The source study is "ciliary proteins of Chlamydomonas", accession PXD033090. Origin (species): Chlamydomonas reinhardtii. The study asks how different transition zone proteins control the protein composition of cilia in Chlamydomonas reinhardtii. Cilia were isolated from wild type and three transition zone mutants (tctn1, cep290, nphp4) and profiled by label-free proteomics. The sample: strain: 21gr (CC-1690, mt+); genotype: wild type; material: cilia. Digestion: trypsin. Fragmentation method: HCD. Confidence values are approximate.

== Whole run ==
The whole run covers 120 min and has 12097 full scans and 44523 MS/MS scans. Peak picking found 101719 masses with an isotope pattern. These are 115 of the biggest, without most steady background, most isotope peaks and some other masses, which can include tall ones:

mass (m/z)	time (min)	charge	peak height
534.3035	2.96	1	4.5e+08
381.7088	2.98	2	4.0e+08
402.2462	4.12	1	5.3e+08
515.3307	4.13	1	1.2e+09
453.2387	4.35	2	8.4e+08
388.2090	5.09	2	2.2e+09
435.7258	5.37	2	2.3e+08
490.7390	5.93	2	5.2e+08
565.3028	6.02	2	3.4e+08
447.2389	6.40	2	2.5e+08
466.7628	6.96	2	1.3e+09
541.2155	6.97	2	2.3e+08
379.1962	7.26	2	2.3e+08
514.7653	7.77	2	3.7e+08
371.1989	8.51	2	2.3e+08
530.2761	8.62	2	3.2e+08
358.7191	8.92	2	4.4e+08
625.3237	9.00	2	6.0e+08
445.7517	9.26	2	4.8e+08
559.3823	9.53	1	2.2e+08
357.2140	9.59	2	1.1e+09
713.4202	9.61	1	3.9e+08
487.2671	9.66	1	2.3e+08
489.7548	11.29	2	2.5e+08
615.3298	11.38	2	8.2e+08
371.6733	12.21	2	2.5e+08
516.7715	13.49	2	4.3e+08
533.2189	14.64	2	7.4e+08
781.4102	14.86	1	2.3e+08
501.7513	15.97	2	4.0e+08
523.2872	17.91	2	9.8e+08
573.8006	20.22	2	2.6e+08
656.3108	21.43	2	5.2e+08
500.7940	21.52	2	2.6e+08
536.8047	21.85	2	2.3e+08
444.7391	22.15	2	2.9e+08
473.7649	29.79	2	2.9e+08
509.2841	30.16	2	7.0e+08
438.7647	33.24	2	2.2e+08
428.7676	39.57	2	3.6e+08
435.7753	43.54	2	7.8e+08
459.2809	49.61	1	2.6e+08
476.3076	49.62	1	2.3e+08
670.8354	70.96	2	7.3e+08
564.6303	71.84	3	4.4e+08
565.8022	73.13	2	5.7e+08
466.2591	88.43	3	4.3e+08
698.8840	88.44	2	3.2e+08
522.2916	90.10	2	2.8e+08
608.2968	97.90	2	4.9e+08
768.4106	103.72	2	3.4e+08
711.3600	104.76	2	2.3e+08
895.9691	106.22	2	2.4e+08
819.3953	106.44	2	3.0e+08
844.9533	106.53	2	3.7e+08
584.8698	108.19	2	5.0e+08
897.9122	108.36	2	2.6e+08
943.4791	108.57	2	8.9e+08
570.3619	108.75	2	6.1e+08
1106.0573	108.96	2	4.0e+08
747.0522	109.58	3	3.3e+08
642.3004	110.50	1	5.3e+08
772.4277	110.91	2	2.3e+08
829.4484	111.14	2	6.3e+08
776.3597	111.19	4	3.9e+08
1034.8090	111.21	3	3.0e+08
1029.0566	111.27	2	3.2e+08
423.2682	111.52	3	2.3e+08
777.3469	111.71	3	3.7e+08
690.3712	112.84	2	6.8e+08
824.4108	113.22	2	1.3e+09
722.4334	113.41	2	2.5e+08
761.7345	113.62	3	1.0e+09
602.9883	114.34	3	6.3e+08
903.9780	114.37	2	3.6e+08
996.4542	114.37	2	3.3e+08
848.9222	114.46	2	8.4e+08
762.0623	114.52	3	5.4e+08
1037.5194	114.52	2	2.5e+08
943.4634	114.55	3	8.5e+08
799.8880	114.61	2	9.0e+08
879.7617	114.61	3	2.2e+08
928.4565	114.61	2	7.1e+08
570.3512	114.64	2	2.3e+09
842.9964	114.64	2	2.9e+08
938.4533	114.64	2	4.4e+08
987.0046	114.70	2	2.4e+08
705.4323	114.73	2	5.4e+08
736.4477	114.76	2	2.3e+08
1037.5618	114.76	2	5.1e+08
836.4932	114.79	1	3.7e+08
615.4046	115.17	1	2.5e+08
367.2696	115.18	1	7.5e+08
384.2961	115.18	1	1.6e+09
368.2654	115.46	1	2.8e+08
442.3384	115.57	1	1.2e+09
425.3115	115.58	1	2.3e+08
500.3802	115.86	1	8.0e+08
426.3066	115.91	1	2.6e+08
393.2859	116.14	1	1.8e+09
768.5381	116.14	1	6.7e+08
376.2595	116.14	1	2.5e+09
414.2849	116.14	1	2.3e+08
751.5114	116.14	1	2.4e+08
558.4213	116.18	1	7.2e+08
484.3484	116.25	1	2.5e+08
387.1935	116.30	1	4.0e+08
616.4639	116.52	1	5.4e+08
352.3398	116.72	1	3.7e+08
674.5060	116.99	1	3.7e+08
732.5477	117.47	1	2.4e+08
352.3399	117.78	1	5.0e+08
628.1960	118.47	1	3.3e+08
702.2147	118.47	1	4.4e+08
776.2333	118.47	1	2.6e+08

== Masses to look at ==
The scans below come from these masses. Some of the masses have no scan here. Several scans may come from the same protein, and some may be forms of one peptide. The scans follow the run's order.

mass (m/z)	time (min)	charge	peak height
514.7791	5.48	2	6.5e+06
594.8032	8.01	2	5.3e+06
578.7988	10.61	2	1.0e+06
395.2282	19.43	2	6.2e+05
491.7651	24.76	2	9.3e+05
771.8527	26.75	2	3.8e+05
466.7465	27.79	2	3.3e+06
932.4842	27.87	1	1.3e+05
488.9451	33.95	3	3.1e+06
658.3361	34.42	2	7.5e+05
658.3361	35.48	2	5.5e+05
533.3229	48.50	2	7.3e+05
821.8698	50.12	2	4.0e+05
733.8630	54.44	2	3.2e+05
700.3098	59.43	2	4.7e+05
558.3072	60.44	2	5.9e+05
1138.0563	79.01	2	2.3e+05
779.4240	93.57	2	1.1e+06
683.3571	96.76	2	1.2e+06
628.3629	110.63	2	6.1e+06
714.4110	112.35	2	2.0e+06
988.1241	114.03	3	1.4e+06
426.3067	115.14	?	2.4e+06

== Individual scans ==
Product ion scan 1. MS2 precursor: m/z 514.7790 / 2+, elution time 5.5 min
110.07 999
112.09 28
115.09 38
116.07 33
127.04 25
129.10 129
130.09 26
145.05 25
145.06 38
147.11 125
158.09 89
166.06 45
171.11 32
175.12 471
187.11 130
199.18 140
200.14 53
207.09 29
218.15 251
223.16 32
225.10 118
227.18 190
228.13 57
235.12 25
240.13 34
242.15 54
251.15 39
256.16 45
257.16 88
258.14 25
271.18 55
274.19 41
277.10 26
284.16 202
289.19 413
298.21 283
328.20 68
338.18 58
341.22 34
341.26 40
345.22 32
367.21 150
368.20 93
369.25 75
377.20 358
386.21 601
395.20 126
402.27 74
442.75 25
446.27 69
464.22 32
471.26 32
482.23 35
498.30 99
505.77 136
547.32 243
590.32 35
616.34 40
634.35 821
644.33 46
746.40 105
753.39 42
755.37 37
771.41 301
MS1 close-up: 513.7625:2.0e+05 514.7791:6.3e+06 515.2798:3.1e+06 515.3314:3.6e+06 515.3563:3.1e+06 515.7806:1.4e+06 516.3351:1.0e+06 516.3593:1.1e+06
Peak labels: {"H immonium": 110.07, "y6": 634.35, "y7++": 386.21, "y1": 175.12, "y7-H2O++": 377.20, "y7": 771.41, "y5": 547.32, "a4": 367.21, "precursor-H2O++": 505.77, "b4": 395.20, "HS internal": 225.10, "y1-NH3": 158.09, "y2-NH3": 257.16, "y4": 446.27, "y3-NH3": 328.20, "IHS internal": 338.18, "y7-H2O": 753.39, "y2": 274.19, "y6-H2O": 616.34, "IH internal": 251.15, "b2": 145.06, "b8": 755.37, "b5": 482.23, "b3-H2O": 240.13, "IH-CO internal": 223.16, "b5-H2O": 464.22, "y3": 345.22, "GI internal": 171.11, "y9++": 471.26, "HS-H2O internal": 207.09, "R-NH3 immonium": 112.09, "b3": 258.14, "y8++": 442.75}
Candidates, best first:
1) SGIHSTTAVR, confident, 99%
Source protein: Uncharacterized protein (CHLRE_12g534050v5, A0A2K3D506)

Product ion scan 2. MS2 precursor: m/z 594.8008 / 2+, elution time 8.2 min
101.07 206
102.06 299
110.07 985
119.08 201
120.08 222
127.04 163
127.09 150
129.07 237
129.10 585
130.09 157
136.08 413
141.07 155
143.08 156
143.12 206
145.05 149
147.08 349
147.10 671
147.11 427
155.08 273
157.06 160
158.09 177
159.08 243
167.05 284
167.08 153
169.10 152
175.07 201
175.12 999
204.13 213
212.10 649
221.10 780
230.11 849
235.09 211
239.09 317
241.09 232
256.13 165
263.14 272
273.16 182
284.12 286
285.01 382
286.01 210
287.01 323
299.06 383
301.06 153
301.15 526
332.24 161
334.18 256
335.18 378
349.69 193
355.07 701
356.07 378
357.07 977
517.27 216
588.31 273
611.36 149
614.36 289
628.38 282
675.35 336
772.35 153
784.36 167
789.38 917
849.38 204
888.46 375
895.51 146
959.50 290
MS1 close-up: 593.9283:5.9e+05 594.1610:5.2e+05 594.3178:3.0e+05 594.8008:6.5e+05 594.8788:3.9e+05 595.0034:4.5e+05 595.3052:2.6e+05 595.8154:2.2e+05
Peak labels: {"y1": 175.12, "y8": 789.38, "b3": 230.11, "b3-H2O": 212.10, "b4": 301.15, "y9": 888.46, "y7": 675.35, "E immonium": 102.06, "y10": 959.50, "y6": 588.31, "b2": 159.08, "y5": 517.27, "a4": 273.16, "y1-NH3": 158.09, "b2-H2O": 141.07, "y8-NH3": 772.35}
Candidates, best first:
1) ASAAVNSAAAAER, confident, 99%
Source protein: Uncharacterized protein (CHLRE_12g534050v5, A0A2K3D506)

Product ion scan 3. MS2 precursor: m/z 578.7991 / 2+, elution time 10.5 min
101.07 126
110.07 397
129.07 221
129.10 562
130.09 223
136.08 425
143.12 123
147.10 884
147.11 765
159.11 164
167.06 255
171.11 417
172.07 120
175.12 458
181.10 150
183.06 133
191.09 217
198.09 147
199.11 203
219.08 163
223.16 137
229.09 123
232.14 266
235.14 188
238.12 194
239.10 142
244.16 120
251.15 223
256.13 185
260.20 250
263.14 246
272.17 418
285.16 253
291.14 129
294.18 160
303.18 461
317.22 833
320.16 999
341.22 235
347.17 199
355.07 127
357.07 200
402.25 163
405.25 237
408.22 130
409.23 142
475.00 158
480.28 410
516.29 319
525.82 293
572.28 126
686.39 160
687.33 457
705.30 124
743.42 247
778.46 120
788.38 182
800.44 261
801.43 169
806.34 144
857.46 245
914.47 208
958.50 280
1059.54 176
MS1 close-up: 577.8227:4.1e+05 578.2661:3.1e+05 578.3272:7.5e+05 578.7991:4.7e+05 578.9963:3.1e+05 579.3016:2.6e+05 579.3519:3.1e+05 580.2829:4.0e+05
Peak labels: {"y3": 303.18, "y1": 175.12, "y5": 516.29, "y2": 232.14, "y9": 800.44, "y8": 743.42, "y10": 857.46, "b2": 129.07, "y11": 914.47, "y4": 402.25, "y7": 686.39, "a2": 101.07}
Candidates, best first:
1) AGGGGGGGGLNVAGR, fairly confident, 90%
Source protein: Uncharacterized protein (CHLRE_08g371000v5, A0A2K3DH78)

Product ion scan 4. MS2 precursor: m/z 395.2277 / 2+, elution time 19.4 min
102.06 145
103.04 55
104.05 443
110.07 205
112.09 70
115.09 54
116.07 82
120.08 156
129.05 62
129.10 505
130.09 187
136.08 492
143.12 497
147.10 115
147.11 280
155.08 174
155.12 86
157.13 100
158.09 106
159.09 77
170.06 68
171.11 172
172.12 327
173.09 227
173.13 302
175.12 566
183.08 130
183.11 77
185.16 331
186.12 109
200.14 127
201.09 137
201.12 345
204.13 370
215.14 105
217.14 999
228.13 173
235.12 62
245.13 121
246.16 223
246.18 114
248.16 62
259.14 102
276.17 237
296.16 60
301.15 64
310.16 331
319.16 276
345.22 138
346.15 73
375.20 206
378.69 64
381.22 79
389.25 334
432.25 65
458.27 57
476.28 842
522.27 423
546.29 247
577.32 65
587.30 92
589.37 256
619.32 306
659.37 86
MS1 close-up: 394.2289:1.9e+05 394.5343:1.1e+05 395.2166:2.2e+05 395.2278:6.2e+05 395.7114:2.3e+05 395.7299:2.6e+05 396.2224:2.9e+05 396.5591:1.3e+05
Peak labels: {"y4": 476.28, "y1": 175.12, "y3": 389.25, "y5": 589.37, "y2": 276.17, "a2": 173.09, "a1": 102.06, "b2": 201.09, "b2-H2O": 183.08, "y1-NH3": 158.09, "y2-NH3": 259.14, "R-NH3 immonium": 112.09, "b3-H2O": 296.16, "y4-H2O": 458.27}
Candidates, best first:
1) EALSLTR, confident, 98%
Source protein: Uncharacterized protein (CHLRE_01g040600v5, A0A2K3E7E5)

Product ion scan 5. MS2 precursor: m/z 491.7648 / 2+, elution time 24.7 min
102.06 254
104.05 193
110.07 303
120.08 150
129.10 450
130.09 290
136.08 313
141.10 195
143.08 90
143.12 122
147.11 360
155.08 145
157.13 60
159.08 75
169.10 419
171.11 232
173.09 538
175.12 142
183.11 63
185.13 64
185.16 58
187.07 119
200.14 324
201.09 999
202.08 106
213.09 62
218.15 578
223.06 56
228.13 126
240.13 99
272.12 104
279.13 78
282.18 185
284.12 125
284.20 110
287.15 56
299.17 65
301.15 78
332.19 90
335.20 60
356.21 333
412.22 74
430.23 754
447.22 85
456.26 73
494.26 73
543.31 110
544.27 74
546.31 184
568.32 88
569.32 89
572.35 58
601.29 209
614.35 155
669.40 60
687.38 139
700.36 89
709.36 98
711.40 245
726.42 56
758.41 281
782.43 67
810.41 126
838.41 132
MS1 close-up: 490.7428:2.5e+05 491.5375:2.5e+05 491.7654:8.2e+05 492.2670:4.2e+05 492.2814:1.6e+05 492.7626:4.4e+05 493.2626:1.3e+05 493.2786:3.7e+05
Peak labels: {"b2": 201.09, "y4": 430.23, "y2": 218.15, "a2": 173.09, "y1-H2O": 129.10, "AP internal": 169.10, "y1": 147.11, "y7++": 356.21, "y2-H2O": 200.14, "y1-NH3": 130.09, "E immonium": 102.06, "y7": 711.40, "AP-CO internal": 141.10, "PAI internal": 282.18, "y6": 614.35, "PDA internal": 284.12, "DA internal": 187.07, "y5": 543.31, "b3": 272.12, "APA internal": 240.13, "DA-CO internal": 159.08, "y4-H2O": 412.22, "PAIPD internal": 494.26, "AI internal": 185.13, "PD internal": 213.09, "AI-CO internal": 157.13}
Candidates, best first:
1) AEAPAIPDAK, confident, 99%
Source protein: Uncharacterized protein (CHLRE_12g534050v5, A0A2K3D506)

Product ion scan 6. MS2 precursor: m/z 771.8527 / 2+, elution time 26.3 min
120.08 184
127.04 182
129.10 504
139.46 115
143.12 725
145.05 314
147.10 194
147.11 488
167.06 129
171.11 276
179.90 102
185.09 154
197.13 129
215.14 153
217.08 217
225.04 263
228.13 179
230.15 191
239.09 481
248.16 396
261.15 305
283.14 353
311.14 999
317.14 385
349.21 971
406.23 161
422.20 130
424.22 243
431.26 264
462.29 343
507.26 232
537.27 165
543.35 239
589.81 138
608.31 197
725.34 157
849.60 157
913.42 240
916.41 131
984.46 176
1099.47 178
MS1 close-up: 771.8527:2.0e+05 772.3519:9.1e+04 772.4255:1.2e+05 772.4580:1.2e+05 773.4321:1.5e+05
Peak labels: {"a2": 143.12, "y1-H2O": 129.10, "y1": 147.11, "y2": 248.16, "b2": 171.11, "y9": 913.42, "y2-H2O": 230.15, "b3": 228.13, "y10": 984.46, "y5": 537.27, "y4": 406.23, "y7": 725.34}
Candidates, best first:
1) GLGDTDASTTSMTGTK, confident, 99%
Source protein: Uncharacterized protein (CHLRE_12g534050v5, A0A2K3D506)

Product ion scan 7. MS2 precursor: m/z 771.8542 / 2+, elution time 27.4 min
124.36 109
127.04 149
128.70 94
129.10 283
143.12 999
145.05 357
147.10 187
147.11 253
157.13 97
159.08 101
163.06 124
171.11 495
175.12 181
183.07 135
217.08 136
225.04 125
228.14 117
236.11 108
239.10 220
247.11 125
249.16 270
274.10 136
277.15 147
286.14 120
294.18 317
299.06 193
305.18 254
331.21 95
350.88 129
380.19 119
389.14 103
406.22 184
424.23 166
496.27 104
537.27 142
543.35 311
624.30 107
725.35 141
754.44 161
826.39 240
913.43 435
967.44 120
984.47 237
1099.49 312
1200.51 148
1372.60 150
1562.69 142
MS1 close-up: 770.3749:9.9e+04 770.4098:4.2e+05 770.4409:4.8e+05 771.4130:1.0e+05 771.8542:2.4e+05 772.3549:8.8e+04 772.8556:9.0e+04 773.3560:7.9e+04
The same precursor as scan 6. Shared peaks include that scan's b2, b3, y1, y5, y7, y9 and y10.
Peak labels: {"a2": 143.12, "b2": 171.11, "y9": 913.43, "y11": 1099.49, "y1-H2O": 129.10, "y3": 305.18, "y1": 147.11, "y8": 826.39, "y10": 984.47, "y14": 1372.60, "y5": 537.27, "y7": 725.35, "GDT internal": 274.10, "DT internal": 217.08, "LGD internal": 286.14, "y10-NH3": 967.44, "b3": 228.14, "y6": 624.30}
Candidates, best first:
1) GLGDTDASTTSMTGTK, confident, 99%
Source protein: Uncharacterized protein (CHLRE_12g534050v5, A0A2K3D506)

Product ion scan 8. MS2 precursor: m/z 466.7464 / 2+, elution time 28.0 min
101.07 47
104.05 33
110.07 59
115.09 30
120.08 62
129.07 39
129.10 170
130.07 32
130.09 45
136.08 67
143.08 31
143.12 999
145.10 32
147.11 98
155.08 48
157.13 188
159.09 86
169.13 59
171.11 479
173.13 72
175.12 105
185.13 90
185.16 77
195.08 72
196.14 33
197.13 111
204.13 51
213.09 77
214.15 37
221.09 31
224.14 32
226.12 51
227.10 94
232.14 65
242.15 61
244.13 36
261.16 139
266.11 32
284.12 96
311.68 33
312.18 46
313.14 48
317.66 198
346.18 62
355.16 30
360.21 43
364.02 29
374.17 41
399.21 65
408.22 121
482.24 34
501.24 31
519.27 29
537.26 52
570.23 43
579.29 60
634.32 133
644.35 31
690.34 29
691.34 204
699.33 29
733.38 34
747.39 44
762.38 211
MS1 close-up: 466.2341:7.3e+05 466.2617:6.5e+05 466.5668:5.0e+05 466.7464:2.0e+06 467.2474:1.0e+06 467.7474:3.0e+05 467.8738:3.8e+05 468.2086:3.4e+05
Peak labels: {"a2": 143.12, "b2": 171.11, "y7": 762.38, "y6": 691.34, "y5++": 317.66, "LA-CO internal": 157.13, "y1-H2O": 129.10, "y2": 261.16, "y5": 634.32, "y3": 408.22, "y1": 147.11, "GPE internal": 284.12, "PE internal": 227.10, "LA internal": 185.13, "y6++": 346.18, "F immonium": 120.08, "b3": 242.15, "y4": 537.26, "AGP internal": 226.12, "GP internal": 155.08, "AG-CO internal": 101.07, "y1-NH3": 130.09, "PEF internal": 374.17, "AG internal": 129.07, "a3": 214.15, "y2-NH3": 244.13, "b3-H2O": 224.14, "GPE-H2O internal": 266.11, "AGPE internal": 355.16}
Candidates, best first:
1) GLAGPEFNK, confident, 99%
Source protein: Uncharacterized protein (CHLRE_12g534050v5, A0A2K3D506)

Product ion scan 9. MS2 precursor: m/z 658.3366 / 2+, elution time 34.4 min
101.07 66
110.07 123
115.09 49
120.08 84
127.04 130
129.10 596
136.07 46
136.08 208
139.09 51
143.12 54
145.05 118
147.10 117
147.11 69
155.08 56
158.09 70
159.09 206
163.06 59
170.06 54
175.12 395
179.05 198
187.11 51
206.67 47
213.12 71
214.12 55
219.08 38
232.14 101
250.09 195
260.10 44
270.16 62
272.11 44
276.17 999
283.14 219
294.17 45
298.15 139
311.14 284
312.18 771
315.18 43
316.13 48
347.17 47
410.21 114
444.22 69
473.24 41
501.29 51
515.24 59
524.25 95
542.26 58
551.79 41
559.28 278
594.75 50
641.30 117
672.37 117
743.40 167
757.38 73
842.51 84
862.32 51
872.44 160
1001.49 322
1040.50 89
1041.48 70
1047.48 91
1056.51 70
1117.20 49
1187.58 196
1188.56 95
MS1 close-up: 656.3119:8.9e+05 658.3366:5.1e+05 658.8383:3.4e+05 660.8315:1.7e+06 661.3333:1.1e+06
Peak labels: {"y2": 276.17, "y1": 175.12, "y9": 1001.49, "y5": 559.28, "W immonium": 159.09, "y10": 1187.58, "y7": 743.40, "y8": 872.44, "b2-NH3": 298.15, "y6": 672.37, "b9": 1040.50, "b6": 757.38, "y1-NH3": 158.09, "b3": 444.22, "y5-NH3": 542.26, "b2": 315.18}
Candidates, best first:
1) KWEEALPADTR, confident, 99%
Source protein: Uncharacterized protein (CHLRE_12g534050v5, A0A2K3D506)

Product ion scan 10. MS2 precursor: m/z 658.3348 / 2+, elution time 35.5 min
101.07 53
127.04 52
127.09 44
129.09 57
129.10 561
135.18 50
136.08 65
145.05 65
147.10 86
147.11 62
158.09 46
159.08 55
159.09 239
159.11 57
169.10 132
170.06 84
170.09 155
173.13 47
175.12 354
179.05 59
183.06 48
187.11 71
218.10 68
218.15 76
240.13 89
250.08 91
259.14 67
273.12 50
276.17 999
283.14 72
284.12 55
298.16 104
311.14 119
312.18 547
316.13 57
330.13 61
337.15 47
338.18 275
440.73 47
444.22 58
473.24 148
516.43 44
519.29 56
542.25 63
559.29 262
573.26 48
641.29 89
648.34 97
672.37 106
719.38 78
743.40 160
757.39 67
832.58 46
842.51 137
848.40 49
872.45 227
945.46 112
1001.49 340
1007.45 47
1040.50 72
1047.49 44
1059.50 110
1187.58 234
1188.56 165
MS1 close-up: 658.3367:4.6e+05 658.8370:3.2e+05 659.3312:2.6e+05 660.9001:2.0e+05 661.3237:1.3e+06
Same precursor as scan 9. Shared peaks include that scan's y1, y2, y5, y6, y7, y8, y9 and y10.
Peak labels: {"y2": 276.17, "y1": 175.12, "y9": 1001.49, "y5": 559.29, "W immonium": 159.09, "y10": 1187.58, "y8": 872.45, "y7": 743.40, "PA internal": 169.10, "y6": 672.37, "b2-NH3": 298.16, "b9": 1040.50, "b6": 757.39, "y2-NH3": 259.14, "y5-NH3": 542.25, "EEA internal": 330.13, "b3": 444.22, "WE internal": 316.13, "PAD internal": 284.12, "b4": 573.26, "y1-NH3": 158.09}
Candidates, best first:
1) KWEEALPADTR, confident, 99%
Source protein: Uncharacterized protein (CHLRE_12g534050v5, A0A2K3D506)

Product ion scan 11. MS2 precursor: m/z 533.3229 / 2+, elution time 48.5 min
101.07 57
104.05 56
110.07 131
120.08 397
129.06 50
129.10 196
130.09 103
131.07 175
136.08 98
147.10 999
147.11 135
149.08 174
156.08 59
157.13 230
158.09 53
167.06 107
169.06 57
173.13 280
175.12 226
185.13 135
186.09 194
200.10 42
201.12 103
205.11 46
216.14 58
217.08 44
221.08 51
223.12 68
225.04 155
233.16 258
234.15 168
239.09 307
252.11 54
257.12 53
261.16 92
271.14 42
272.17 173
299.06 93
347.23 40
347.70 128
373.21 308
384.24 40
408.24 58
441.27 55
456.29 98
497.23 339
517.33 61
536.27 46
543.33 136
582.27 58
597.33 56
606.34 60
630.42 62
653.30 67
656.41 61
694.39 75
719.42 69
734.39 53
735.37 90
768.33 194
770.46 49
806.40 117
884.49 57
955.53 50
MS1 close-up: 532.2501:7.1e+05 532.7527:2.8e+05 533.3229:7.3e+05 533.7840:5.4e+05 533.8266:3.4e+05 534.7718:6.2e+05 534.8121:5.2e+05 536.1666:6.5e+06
Peak labels: {"a2": 157.13, "y1-H2O": 129.10, "y2": 234.15, "b2": 185.13, "y1": 147.11, "H immonium": 110.07, "y1-NH3": 130.09, "b7": 719.42, "y6": 630.42, "y5": 517.33, "b6": 606.34, "y2-H2O": 216.14, "y8++": 441.27, "y3": 347.23, "y7++": 384.24}
Candidates, best first:
1) ALNHLGLLSK, fairly confident, 90%
Source protein: Uncharacterized protein (CHLRE_12g534050v5, A0A2K3D506)
Probable co-eluting peptide: LFAGAAYPEK (2+, m/z 533.78): b2 261.16, y3 373.21, y4 536.27, y7 735.37, y8 806.40

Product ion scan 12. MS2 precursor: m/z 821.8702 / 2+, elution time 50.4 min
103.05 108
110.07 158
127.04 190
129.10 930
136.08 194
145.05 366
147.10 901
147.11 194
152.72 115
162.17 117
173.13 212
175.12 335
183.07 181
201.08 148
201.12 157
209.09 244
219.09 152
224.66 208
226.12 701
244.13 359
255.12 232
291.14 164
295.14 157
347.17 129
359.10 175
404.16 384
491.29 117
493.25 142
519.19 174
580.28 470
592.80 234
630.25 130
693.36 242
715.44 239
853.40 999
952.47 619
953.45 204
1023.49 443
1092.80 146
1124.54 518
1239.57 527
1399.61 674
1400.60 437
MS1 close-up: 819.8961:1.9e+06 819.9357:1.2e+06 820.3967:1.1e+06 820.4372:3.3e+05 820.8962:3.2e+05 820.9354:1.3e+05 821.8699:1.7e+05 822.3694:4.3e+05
Peak labels: {"y8": 853.40, "b2-H2O": 226.12, "y13": 1399.61, "y9": 952.47, "y12": 1239.57, "y11": 1124.54, "y6": 580.28, "y10": 1023.49, "b3": 404.16, "b2": 244.13, "y1": 175.12, "y7": 693.36, "IS-CO internal": 173.13, "b4": 519.19, "IS internal": 201.12, "y5": 493.25}
Candidates, best first:
1) DKC[+57.0215]DTAVC[+57.0215]ISGGGFR, confident, 99%
Source protein: Uncharacterized protein (CHLRE_12g534050v5, A0A2K3D506)

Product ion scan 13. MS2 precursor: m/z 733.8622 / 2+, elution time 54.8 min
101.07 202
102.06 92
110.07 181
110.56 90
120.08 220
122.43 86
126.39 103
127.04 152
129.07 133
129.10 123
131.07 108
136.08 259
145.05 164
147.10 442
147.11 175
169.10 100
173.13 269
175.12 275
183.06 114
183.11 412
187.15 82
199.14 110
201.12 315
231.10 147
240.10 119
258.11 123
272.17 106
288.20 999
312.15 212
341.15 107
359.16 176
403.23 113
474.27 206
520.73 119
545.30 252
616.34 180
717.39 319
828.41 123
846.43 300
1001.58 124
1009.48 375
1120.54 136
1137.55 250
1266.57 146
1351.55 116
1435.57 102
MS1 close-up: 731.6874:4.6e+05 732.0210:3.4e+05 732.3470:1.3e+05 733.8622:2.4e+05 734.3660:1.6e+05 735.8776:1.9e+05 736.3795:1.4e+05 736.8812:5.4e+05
Peak labels: {"y2": 288.20, "b2-H2O": 183.11, "y9": 1009.48, "y7": 717.39, "b2": 201.12, "y8": 846.43, "y1": 175.12, "a2": 173.13, "Y immonium": 136.08, "y5": 545.30, "y10": 1137.55, "b3-H2O": 312.15, "y4": 474.27, "Q immonium": 101.07, "y6": 616.34, "TEQ internal": 359.16, "TE internal": 231.10, "y10-NH3": 1120.54, "EQ internal": 258.11, "y8-H2O": 828.41, "EQ-H2O internal": 240.10, "y3": 403.23, "TEQ-H2O internal": 341.15, "E immonium": 102.06}
Candidates, best first:
1) VTEQYETAAADLR, confident, 99%
Source protein: Uncharacterized protein (CHLRE_01g040600v5, A0A2K3E7E5)

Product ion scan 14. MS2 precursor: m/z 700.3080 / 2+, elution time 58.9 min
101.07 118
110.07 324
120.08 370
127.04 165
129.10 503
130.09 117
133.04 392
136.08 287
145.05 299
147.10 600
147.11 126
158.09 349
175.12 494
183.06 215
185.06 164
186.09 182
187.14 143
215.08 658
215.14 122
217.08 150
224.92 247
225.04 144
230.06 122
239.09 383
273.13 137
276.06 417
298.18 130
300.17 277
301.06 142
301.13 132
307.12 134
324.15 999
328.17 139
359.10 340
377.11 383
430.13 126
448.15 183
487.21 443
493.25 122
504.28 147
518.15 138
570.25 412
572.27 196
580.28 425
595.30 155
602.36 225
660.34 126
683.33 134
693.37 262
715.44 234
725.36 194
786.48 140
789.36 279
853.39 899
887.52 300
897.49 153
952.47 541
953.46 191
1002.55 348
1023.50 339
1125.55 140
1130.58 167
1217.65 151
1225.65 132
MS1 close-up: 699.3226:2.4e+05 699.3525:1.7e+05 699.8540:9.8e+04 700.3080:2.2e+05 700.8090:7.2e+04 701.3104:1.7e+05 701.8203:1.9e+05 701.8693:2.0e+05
Against scan 12, this peptide measures about 243.12 Da lighter. Recurring here: that scan's y1, y5, y6, y7, y8, y9 and y10. Shifted by that mass: scan 12's b4 to 276.06 (b2 here).
Peak labels: {"y8": 853.39, "y9": 952.47, "y1": 175.12, "y6": 580.28, "b2": 276.06, "a1": 133.04, "b3": 377.11, "F immonium": 120.08, "y1-NH3": 158.09, "b3-H2O": 359.10, "y10": 1023.50, "y7": 693.37, "b4": 448.15, "b4-H2O": 430.13, "y5": 493.25}
Candidates, best first:
1) C[+57.0215]DTAVC[+57.0215]ISGGGFR, confident, 99%
Source protein: Uncharacterized protein (CHLRE_12g534050v5, A0A2K3D506)

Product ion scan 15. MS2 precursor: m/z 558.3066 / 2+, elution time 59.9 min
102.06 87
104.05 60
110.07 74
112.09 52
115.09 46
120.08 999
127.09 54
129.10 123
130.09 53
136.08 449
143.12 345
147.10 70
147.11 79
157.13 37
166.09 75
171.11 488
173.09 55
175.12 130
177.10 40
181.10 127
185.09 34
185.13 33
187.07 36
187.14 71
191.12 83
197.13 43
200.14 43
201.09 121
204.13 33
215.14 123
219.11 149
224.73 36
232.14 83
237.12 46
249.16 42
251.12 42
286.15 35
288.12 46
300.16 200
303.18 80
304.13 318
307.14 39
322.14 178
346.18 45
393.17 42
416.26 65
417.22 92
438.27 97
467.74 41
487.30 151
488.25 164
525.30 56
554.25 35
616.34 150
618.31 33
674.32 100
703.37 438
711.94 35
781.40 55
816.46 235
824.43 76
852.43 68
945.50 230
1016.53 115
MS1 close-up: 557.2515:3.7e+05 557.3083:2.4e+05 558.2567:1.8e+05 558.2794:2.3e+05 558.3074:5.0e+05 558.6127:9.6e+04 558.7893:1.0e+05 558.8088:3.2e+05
Peak labels: {"b2": 171.11, "y7": 703.37, "a2": 143.12, "y8": 816.46, "y9": 945.50, "b3": 300.16, "y5": 487.30, "y6": 616.34, "y1": 175.12, "y10": 1016.53, "E immonium": 102.06, "y2": 232.14, "y3": 303.18, "y4": 416.26, "R-NH3 immonium": 112.09, "SEA internal": 288.12, "y3-NH3": 286.15}
Candidates, best first:
1) VAELSEALAGR, confident, 99%
Source protein: Uncharacterized protein (CHLRE_01g040600v5, A0A2K3E7E5)

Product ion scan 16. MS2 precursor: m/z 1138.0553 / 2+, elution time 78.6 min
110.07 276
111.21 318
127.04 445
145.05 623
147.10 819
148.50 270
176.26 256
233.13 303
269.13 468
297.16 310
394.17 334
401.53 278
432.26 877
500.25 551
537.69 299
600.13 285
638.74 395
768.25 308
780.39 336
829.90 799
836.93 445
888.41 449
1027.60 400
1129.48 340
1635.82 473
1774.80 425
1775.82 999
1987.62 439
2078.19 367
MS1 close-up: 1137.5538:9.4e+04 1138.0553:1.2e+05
Peak labels: {"y4": 432.26, "b6": 500.25, "b4-H2O": 297.16}
Candidates, best first:
1) AGSVNAPGGGVEASSGSATGLDGSLR isolated at M+1, tentative, 60%
Source protein: Uncharacterized protein (CHLRE_01g040600v5, A0A2K3E7E5), if the peptide is right

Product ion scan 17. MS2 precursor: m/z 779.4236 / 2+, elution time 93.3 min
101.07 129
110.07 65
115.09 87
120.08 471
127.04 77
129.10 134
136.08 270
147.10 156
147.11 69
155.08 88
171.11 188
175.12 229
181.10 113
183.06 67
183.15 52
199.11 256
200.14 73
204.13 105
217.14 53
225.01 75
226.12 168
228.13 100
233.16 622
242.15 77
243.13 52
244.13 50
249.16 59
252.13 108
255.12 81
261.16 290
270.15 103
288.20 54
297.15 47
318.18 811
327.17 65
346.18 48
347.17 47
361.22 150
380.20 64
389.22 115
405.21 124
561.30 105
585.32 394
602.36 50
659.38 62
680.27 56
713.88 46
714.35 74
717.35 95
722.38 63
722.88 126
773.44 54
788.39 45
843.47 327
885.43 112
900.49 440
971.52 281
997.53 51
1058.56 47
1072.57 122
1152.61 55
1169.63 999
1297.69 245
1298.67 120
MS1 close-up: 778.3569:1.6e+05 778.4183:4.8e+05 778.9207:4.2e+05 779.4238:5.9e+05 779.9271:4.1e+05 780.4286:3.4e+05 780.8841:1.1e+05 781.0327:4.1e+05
Peak labels: {"y12": 1169.63, "b3": 318.18, "a2": 233.16, "F immonium": 120.08, "y9": 900.49, "y12++": 585.32, "y8": 843.47, "b2": 261.16, "y10": 971.52, "PT internal": 199.11, "y14": 1297.69, "y1": 175.12, "IG internal": 171.11, "GAP internal": 226.12, "a4": 361.22, "Q immonium": 101.07, "y11": 1072.57, "b4": 389.22, "PT-H2O internal": 181.10, "APT-H2O internal": 252.13, "APT internal": 270.15, "VQ internal": 228.13, "GP internal": 155.08, "QL internal": 242.15, "VQ-CO internal": 200.14, "GAPT internal": 327.17, "y6": 659.38, "y12-NH3": 1152.61, "y2": 288.20, "y5": 602.36, "GSV internal": 244.13}
Candidates, best first:
1) FIGAPTAGPSGSVQLR, confident, 99%
Source protein: Uncharacterized protein (CHLRE_01g040600v5, A0A2K3E7E5)

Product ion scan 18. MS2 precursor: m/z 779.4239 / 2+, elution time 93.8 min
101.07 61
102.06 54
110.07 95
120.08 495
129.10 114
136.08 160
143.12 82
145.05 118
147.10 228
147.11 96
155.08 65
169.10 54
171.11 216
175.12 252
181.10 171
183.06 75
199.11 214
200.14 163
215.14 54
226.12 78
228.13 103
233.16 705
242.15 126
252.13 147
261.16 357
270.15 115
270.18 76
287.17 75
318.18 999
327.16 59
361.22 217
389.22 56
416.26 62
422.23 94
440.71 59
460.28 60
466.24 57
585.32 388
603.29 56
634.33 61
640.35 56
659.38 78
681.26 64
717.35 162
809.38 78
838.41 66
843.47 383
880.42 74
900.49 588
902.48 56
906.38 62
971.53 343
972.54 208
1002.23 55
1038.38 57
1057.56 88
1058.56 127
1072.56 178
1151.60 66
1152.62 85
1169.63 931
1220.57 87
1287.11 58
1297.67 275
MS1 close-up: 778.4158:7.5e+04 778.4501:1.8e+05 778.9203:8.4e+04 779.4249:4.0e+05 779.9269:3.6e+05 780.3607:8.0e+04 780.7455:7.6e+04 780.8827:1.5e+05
Same precursor as scan 17. Shared peaks include that scan's y6, y8, y9, y10, y11, y12, y12++ and y14.
Peak labels: {"b3": 318.18, "y12": 1169.63, "a2": 233.16, "y9": 900.49, "F immonium": 120.08, "y12++": 585.32, "y8": 843.47, "b2": 261.16, "y10": 971.53, "y14": 1297.67, "y1": 175.12, "a4": 361.22, "IG internal": 171.11, "PT internal": 199.11, "y11": 1072.56, "PT-H2O internal": 181.10, "VQ-CO internal": 200.14, "APT-H2O internal": 252.13, "QL internal": 242.15, "APT internal": 270.15, "VQ internal": 228.13, "y8++": 422.23, "y12-NH3": 1152.62, "IG-CO internal": 143.12, "y6": 659.38, "GAP internal": 226.12, "y12-H2O": 1151.60, "GP internal": 155.08, "y3": 416.26, "Q immonium": 101.07, "GAPT internal": 327.16, "b4": 389.22, "b7-H2O": 640.35, "AP internal": 169.10}
Candidates, best first:
1) FIGAPTAGPSGSVQLR, confident, 99%
Source protein: Uncharacterized protein (CHLRE_01g040600v5, A0A2K3E7E5)

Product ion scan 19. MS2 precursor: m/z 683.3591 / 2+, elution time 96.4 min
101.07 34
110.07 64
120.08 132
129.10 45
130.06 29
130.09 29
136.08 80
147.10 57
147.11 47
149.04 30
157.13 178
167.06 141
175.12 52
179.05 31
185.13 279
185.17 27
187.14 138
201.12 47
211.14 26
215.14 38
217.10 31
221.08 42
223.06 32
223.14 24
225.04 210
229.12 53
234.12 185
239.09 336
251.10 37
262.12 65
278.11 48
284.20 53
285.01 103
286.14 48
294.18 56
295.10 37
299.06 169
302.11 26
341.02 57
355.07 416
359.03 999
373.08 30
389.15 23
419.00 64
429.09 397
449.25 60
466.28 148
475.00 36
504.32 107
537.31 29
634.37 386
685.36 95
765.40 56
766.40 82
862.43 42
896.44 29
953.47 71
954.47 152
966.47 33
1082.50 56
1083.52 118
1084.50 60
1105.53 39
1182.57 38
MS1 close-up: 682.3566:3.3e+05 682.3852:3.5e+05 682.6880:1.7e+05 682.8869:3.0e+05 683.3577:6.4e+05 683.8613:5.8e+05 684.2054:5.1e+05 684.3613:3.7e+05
Peak labels: {"y6": 634.37, "b2": 185.13, "a2": 157.13, "y4": 466.28, "y9": 953.47, "y4-NH3": 449.25, "y10": 1082.50, "y7": 765.40, "b3": 284.20, "y1": 175.12, "VEG internal": 286.14, "y8": 896.44, "y5": 537.31}
Candidates, best first:
1) ALVEGMMPAPPPR, confident, 99%
Source protein: Uncharacterized protein (CHLRE_12g534050v5, A0A2K3D506)

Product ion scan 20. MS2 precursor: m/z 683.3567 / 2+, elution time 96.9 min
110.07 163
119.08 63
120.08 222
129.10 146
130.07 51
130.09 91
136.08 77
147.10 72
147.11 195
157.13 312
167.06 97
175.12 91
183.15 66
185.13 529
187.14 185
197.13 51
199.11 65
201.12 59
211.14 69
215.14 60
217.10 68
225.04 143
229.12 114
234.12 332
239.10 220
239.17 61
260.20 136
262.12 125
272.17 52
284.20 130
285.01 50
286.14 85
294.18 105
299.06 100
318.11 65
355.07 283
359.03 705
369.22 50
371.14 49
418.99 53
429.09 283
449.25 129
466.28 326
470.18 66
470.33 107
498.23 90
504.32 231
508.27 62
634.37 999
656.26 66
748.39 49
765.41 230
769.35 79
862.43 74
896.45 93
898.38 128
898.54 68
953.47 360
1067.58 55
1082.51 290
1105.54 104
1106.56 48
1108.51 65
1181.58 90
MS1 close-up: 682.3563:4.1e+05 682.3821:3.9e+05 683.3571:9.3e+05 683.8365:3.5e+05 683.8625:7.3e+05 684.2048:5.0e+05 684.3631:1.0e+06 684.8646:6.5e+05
The same precursor as scan 19. Shared peaks include that scan's b3, y1, y4, y6, y7, y8, y9 and y10.
Peak labels: {"y6": 634.37, "b2": 185.13, "y9": 953.47, "y4": 466.28, "a2": 157.13, "y10": 1082.51, "y7": 765.41, "b3": 284.20, "y4-NH3": 449.25, "y8": 896.45, "y1": 175.12, "y11": 1181.58, "VEG internal": 286.14, "EGM internal": 318.11, "y2": 272.17, "y3": 369.22, "y7-NH3": 748.39}
Candidates, best first:
1) ALVEGMMPAPPPR, confident, 99%
Source protein: Uncharacterized protein (CHLRE_12g534050v5, A0A2K3D506)

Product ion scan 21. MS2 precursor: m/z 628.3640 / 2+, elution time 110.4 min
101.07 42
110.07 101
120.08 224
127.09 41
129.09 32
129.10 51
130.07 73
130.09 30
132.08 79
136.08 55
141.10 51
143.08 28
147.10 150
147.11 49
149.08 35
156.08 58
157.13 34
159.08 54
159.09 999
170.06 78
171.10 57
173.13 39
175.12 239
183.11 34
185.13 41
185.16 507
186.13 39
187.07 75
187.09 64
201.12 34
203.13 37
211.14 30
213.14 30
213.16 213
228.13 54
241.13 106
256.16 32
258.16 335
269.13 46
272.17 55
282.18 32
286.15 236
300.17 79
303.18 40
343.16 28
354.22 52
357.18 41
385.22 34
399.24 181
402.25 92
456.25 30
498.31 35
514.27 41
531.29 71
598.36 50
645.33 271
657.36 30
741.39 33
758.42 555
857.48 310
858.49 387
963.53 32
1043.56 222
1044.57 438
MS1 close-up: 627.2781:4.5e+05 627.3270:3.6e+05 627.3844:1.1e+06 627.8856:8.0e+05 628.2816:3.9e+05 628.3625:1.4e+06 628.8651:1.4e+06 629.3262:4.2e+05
Peak labels: {"W immonium": 159.09, "y6": 758.42, "a2": 185.16, "y7": 857.48, "y5": 645.33, "y1": 175.12, "y2-NH3": 286.15, "y8": 1043.56, "b2": 213.16, "b3": 399.24, "y3": 402.25, "LW internal": 300.17, "y4": 531.29, "LW-CO internal": 272.17, "IN internal": 228.13, "Q immonium": 101.07, "INE internal": 357.18, "y2": 303.18, "b4": 498.31, "y3-NH3": 385.22, "y6-NH3": 741.39, "VINE internal": 456.25, "NEV internal": 343.16}
Candidates, best first:
1) VLWVINEVQR, confident, 99%
Source protein: Uncharacterized protein (CHLRE_12g534050v5, A0A2K3D506)

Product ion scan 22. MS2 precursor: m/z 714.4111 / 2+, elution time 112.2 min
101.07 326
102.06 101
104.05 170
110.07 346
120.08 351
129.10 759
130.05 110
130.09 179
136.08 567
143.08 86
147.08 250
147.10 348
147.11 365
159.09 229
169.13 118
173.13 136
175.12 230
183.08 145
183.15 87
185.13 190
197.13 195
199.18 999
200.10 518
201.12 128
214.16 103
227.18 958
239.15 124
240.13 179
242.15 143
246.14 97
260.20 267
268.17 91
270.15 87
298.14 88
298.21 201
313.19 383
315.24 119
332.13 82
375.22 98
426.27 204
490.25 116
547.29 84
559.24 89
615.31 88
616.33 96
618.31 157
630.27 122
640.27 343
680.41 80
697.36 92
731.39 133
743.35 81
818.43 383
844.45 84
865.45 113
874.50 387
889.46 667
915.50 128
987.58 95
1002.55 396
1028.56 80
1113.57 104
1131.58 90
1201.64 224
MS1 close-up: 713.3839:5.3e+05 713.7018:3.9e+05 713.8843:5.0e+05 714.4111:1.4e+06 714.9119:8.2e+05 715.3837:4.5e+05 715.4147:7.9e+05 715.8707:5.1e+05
Peak labels: {"a2": 199.18, "b2": 227.18, "y1-H2O": 129.10, "y8": 889.46, "y9": 1002.55, "y7": 818.43, "LAQ internal": 313.19, "y1": 147.11, "Q immonium": 101.07, "y2": 260.20, "y11": 1201.64, "b4": 426.27, "b3": 298.21, "y1-NH3": 130.09, "y5": 618.31, "y6": 731.39, "y4": 490.25, "y10-NH3": 1113.57, "y3": 375.22}
Candidates, best first:
1) LLAQIASLQDDIK, confident, 99%
Source protein: Uncharacterized protein (CHLRE_01g040600v5, A0A2K3E7E5)

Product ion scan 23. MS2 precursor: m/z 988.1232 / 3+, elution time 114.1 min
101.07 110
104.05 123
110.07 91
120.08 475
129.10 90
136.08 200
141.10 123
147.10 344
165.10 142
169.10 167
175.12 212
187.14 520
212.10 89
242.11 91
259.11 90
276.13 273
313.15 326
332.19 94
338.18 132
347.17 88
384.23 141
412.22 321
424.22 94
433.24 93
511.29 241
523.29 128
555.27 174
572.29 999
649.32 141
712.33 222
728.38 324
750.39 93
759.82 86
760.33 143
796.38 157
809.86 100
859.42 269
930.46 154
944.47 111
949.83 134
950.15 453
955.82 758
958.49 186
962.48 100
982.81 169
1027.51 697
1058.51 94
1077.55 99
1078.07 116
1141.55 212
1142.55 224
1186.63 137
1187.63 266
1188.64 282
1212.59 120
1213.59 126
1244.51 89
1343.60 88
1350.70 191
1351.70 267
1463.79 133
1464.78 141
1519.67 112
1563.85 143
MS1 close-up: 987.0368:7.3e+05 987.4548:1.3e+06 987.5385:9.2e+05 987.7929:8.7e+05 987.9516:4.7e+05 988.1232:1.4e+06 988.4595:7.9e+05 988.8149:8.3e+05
Peak labels: {"y5": 572.29, "y10": 1027.51, "F immonium": 120.08, "y7": 728.38, "b2": 276.13, "y8": 859.42, "y11 M+1": 1142.55, "y1": 175.12, "y11": 1141.55, "Y immonium": 136.08, "y5-NH3": 555.27, "y9": 930.46, "b14++ M+1": 760.33, "y12 M+1": 1213.59, "M immonium": 104.05, "y12": 1212.59, "Q immonium": 101.07, "H immonium": 110.07, "b2-NH3": 259.11, "PGG internal": 212.10, "b3": 347.17, "b14++": 759.82}
Candidates, best first:
1) FQAGEAAVHADEYEVMANPAMGVPGGWR isolated at M+2, fairly confident, 90%
Source protein: Uncharacterized protein (CHLRE_12g534050v5, A0A2K3D506)

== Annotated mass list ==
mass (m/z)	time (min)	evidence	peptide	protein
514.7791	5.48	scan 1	SGIHSTTAVR	Uncharacterized protein (A0A2K3D506)
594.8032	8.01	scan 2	ASAAVNSAAAAER	Uncharacterized protein (A0A2K3D506)
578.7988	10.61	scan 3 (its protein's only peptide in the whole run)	AGGGGGGGGLNVAGR	Uncharacterized protein (A0A2K3DH78) (rests on one peptide)
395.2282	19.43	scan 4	EALSLTR	Uncharacterized protein (A0A2K3E7E5)
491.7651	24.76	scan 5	AEAPAIPDAK	Uncharacterized protein (A0A2K3D506)
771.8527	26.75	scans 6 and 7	GLGDTDASTTSMTGTK	Uncharacterized protein (A0A2K3D506)
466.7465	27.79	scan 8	GLAGPEFNK	Uncharacterized protein (A0A2K3D506)
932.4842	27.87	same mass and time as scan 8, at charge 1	GLAGPEFNK	Uncharacterized protein (A0A2K3D506)
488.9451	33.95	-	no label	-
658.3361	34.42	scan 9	KWEEALPADTR	Uncharacterized protein (A0A2K3D506)
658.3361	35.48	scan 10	KWEEALPADTR	Uncharacterized protein (A0A2K3D506)
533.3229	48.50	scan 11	ALNHLGLLSK	Uncharacterized protein (A0A2K3D506)
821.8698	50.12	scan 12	DKC[+57.0215]DTAVC[+57.0215]ISGGGFR	Uncharacterized protein (A0A2K3D506)
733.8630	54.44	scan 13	VTEQYETAAADLR	Uncharacterized protein (A0A2K3E7E5)
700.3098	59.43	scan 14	C[+57.0215]DTAVC[+57.0215]ISGGGFR	Uncharacterized protein (A0A2K3D506)
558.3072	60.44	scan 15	VAELSEALAGR	Uncharacterized protein (A0A2K3E7E5)
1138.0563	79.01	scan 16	AGSVNAPGGGVEASSGSATGLDGSLR isolated at M+1 (uncertain)	Uncharacterized protein (A0A2K3E7E5), if the peptide is right
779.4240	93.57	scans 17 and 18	FIGAPTAGPSGSVQLR	Uncharacterized protein (A0A2K3E7E5)
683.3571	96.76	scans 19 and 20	ALVEGMMPAPPPR	Uncharacterized protein (A0A2K3D506)
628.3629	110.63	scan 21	VLWVINEVQR	Uncharacterized protein (A0A2K3D506)
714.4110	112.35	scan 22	LLAQIASLQDDIK	Uncharacterized protein (A0A2K3E7E5)
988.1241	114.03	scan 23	FQAGEAAVHADEYEVMANPAMGVPGGWR isolated at M+2	Uncharacterized protein (A0A2K3D506)
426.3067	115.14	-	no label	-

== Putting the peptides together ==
- Scans 1, 2, 5, 6, 7, 8, 9, 10, 11, 12, 14, 19, 20, 21 and 23: 12 peptides of Uncharacterized protein (CHLRE_12g534050v5, A0A2K3D506). These scans cover residues 8-30, 92-106, 117-126, 230-255, 463-471, 494-521, 524-544 and 604-616 of its 618 residues.
- Scans 4, 13, 15, 17, 18 and 22: 5 peptides of Uncharacterized protein (CHLRE_01g040600v5, A0A2K3E7E5). These scans cover residues 606-618, 628-638, 886-892, 912-924 and 1560-1575 of its 1794 residues. Scan 16 may belong here too.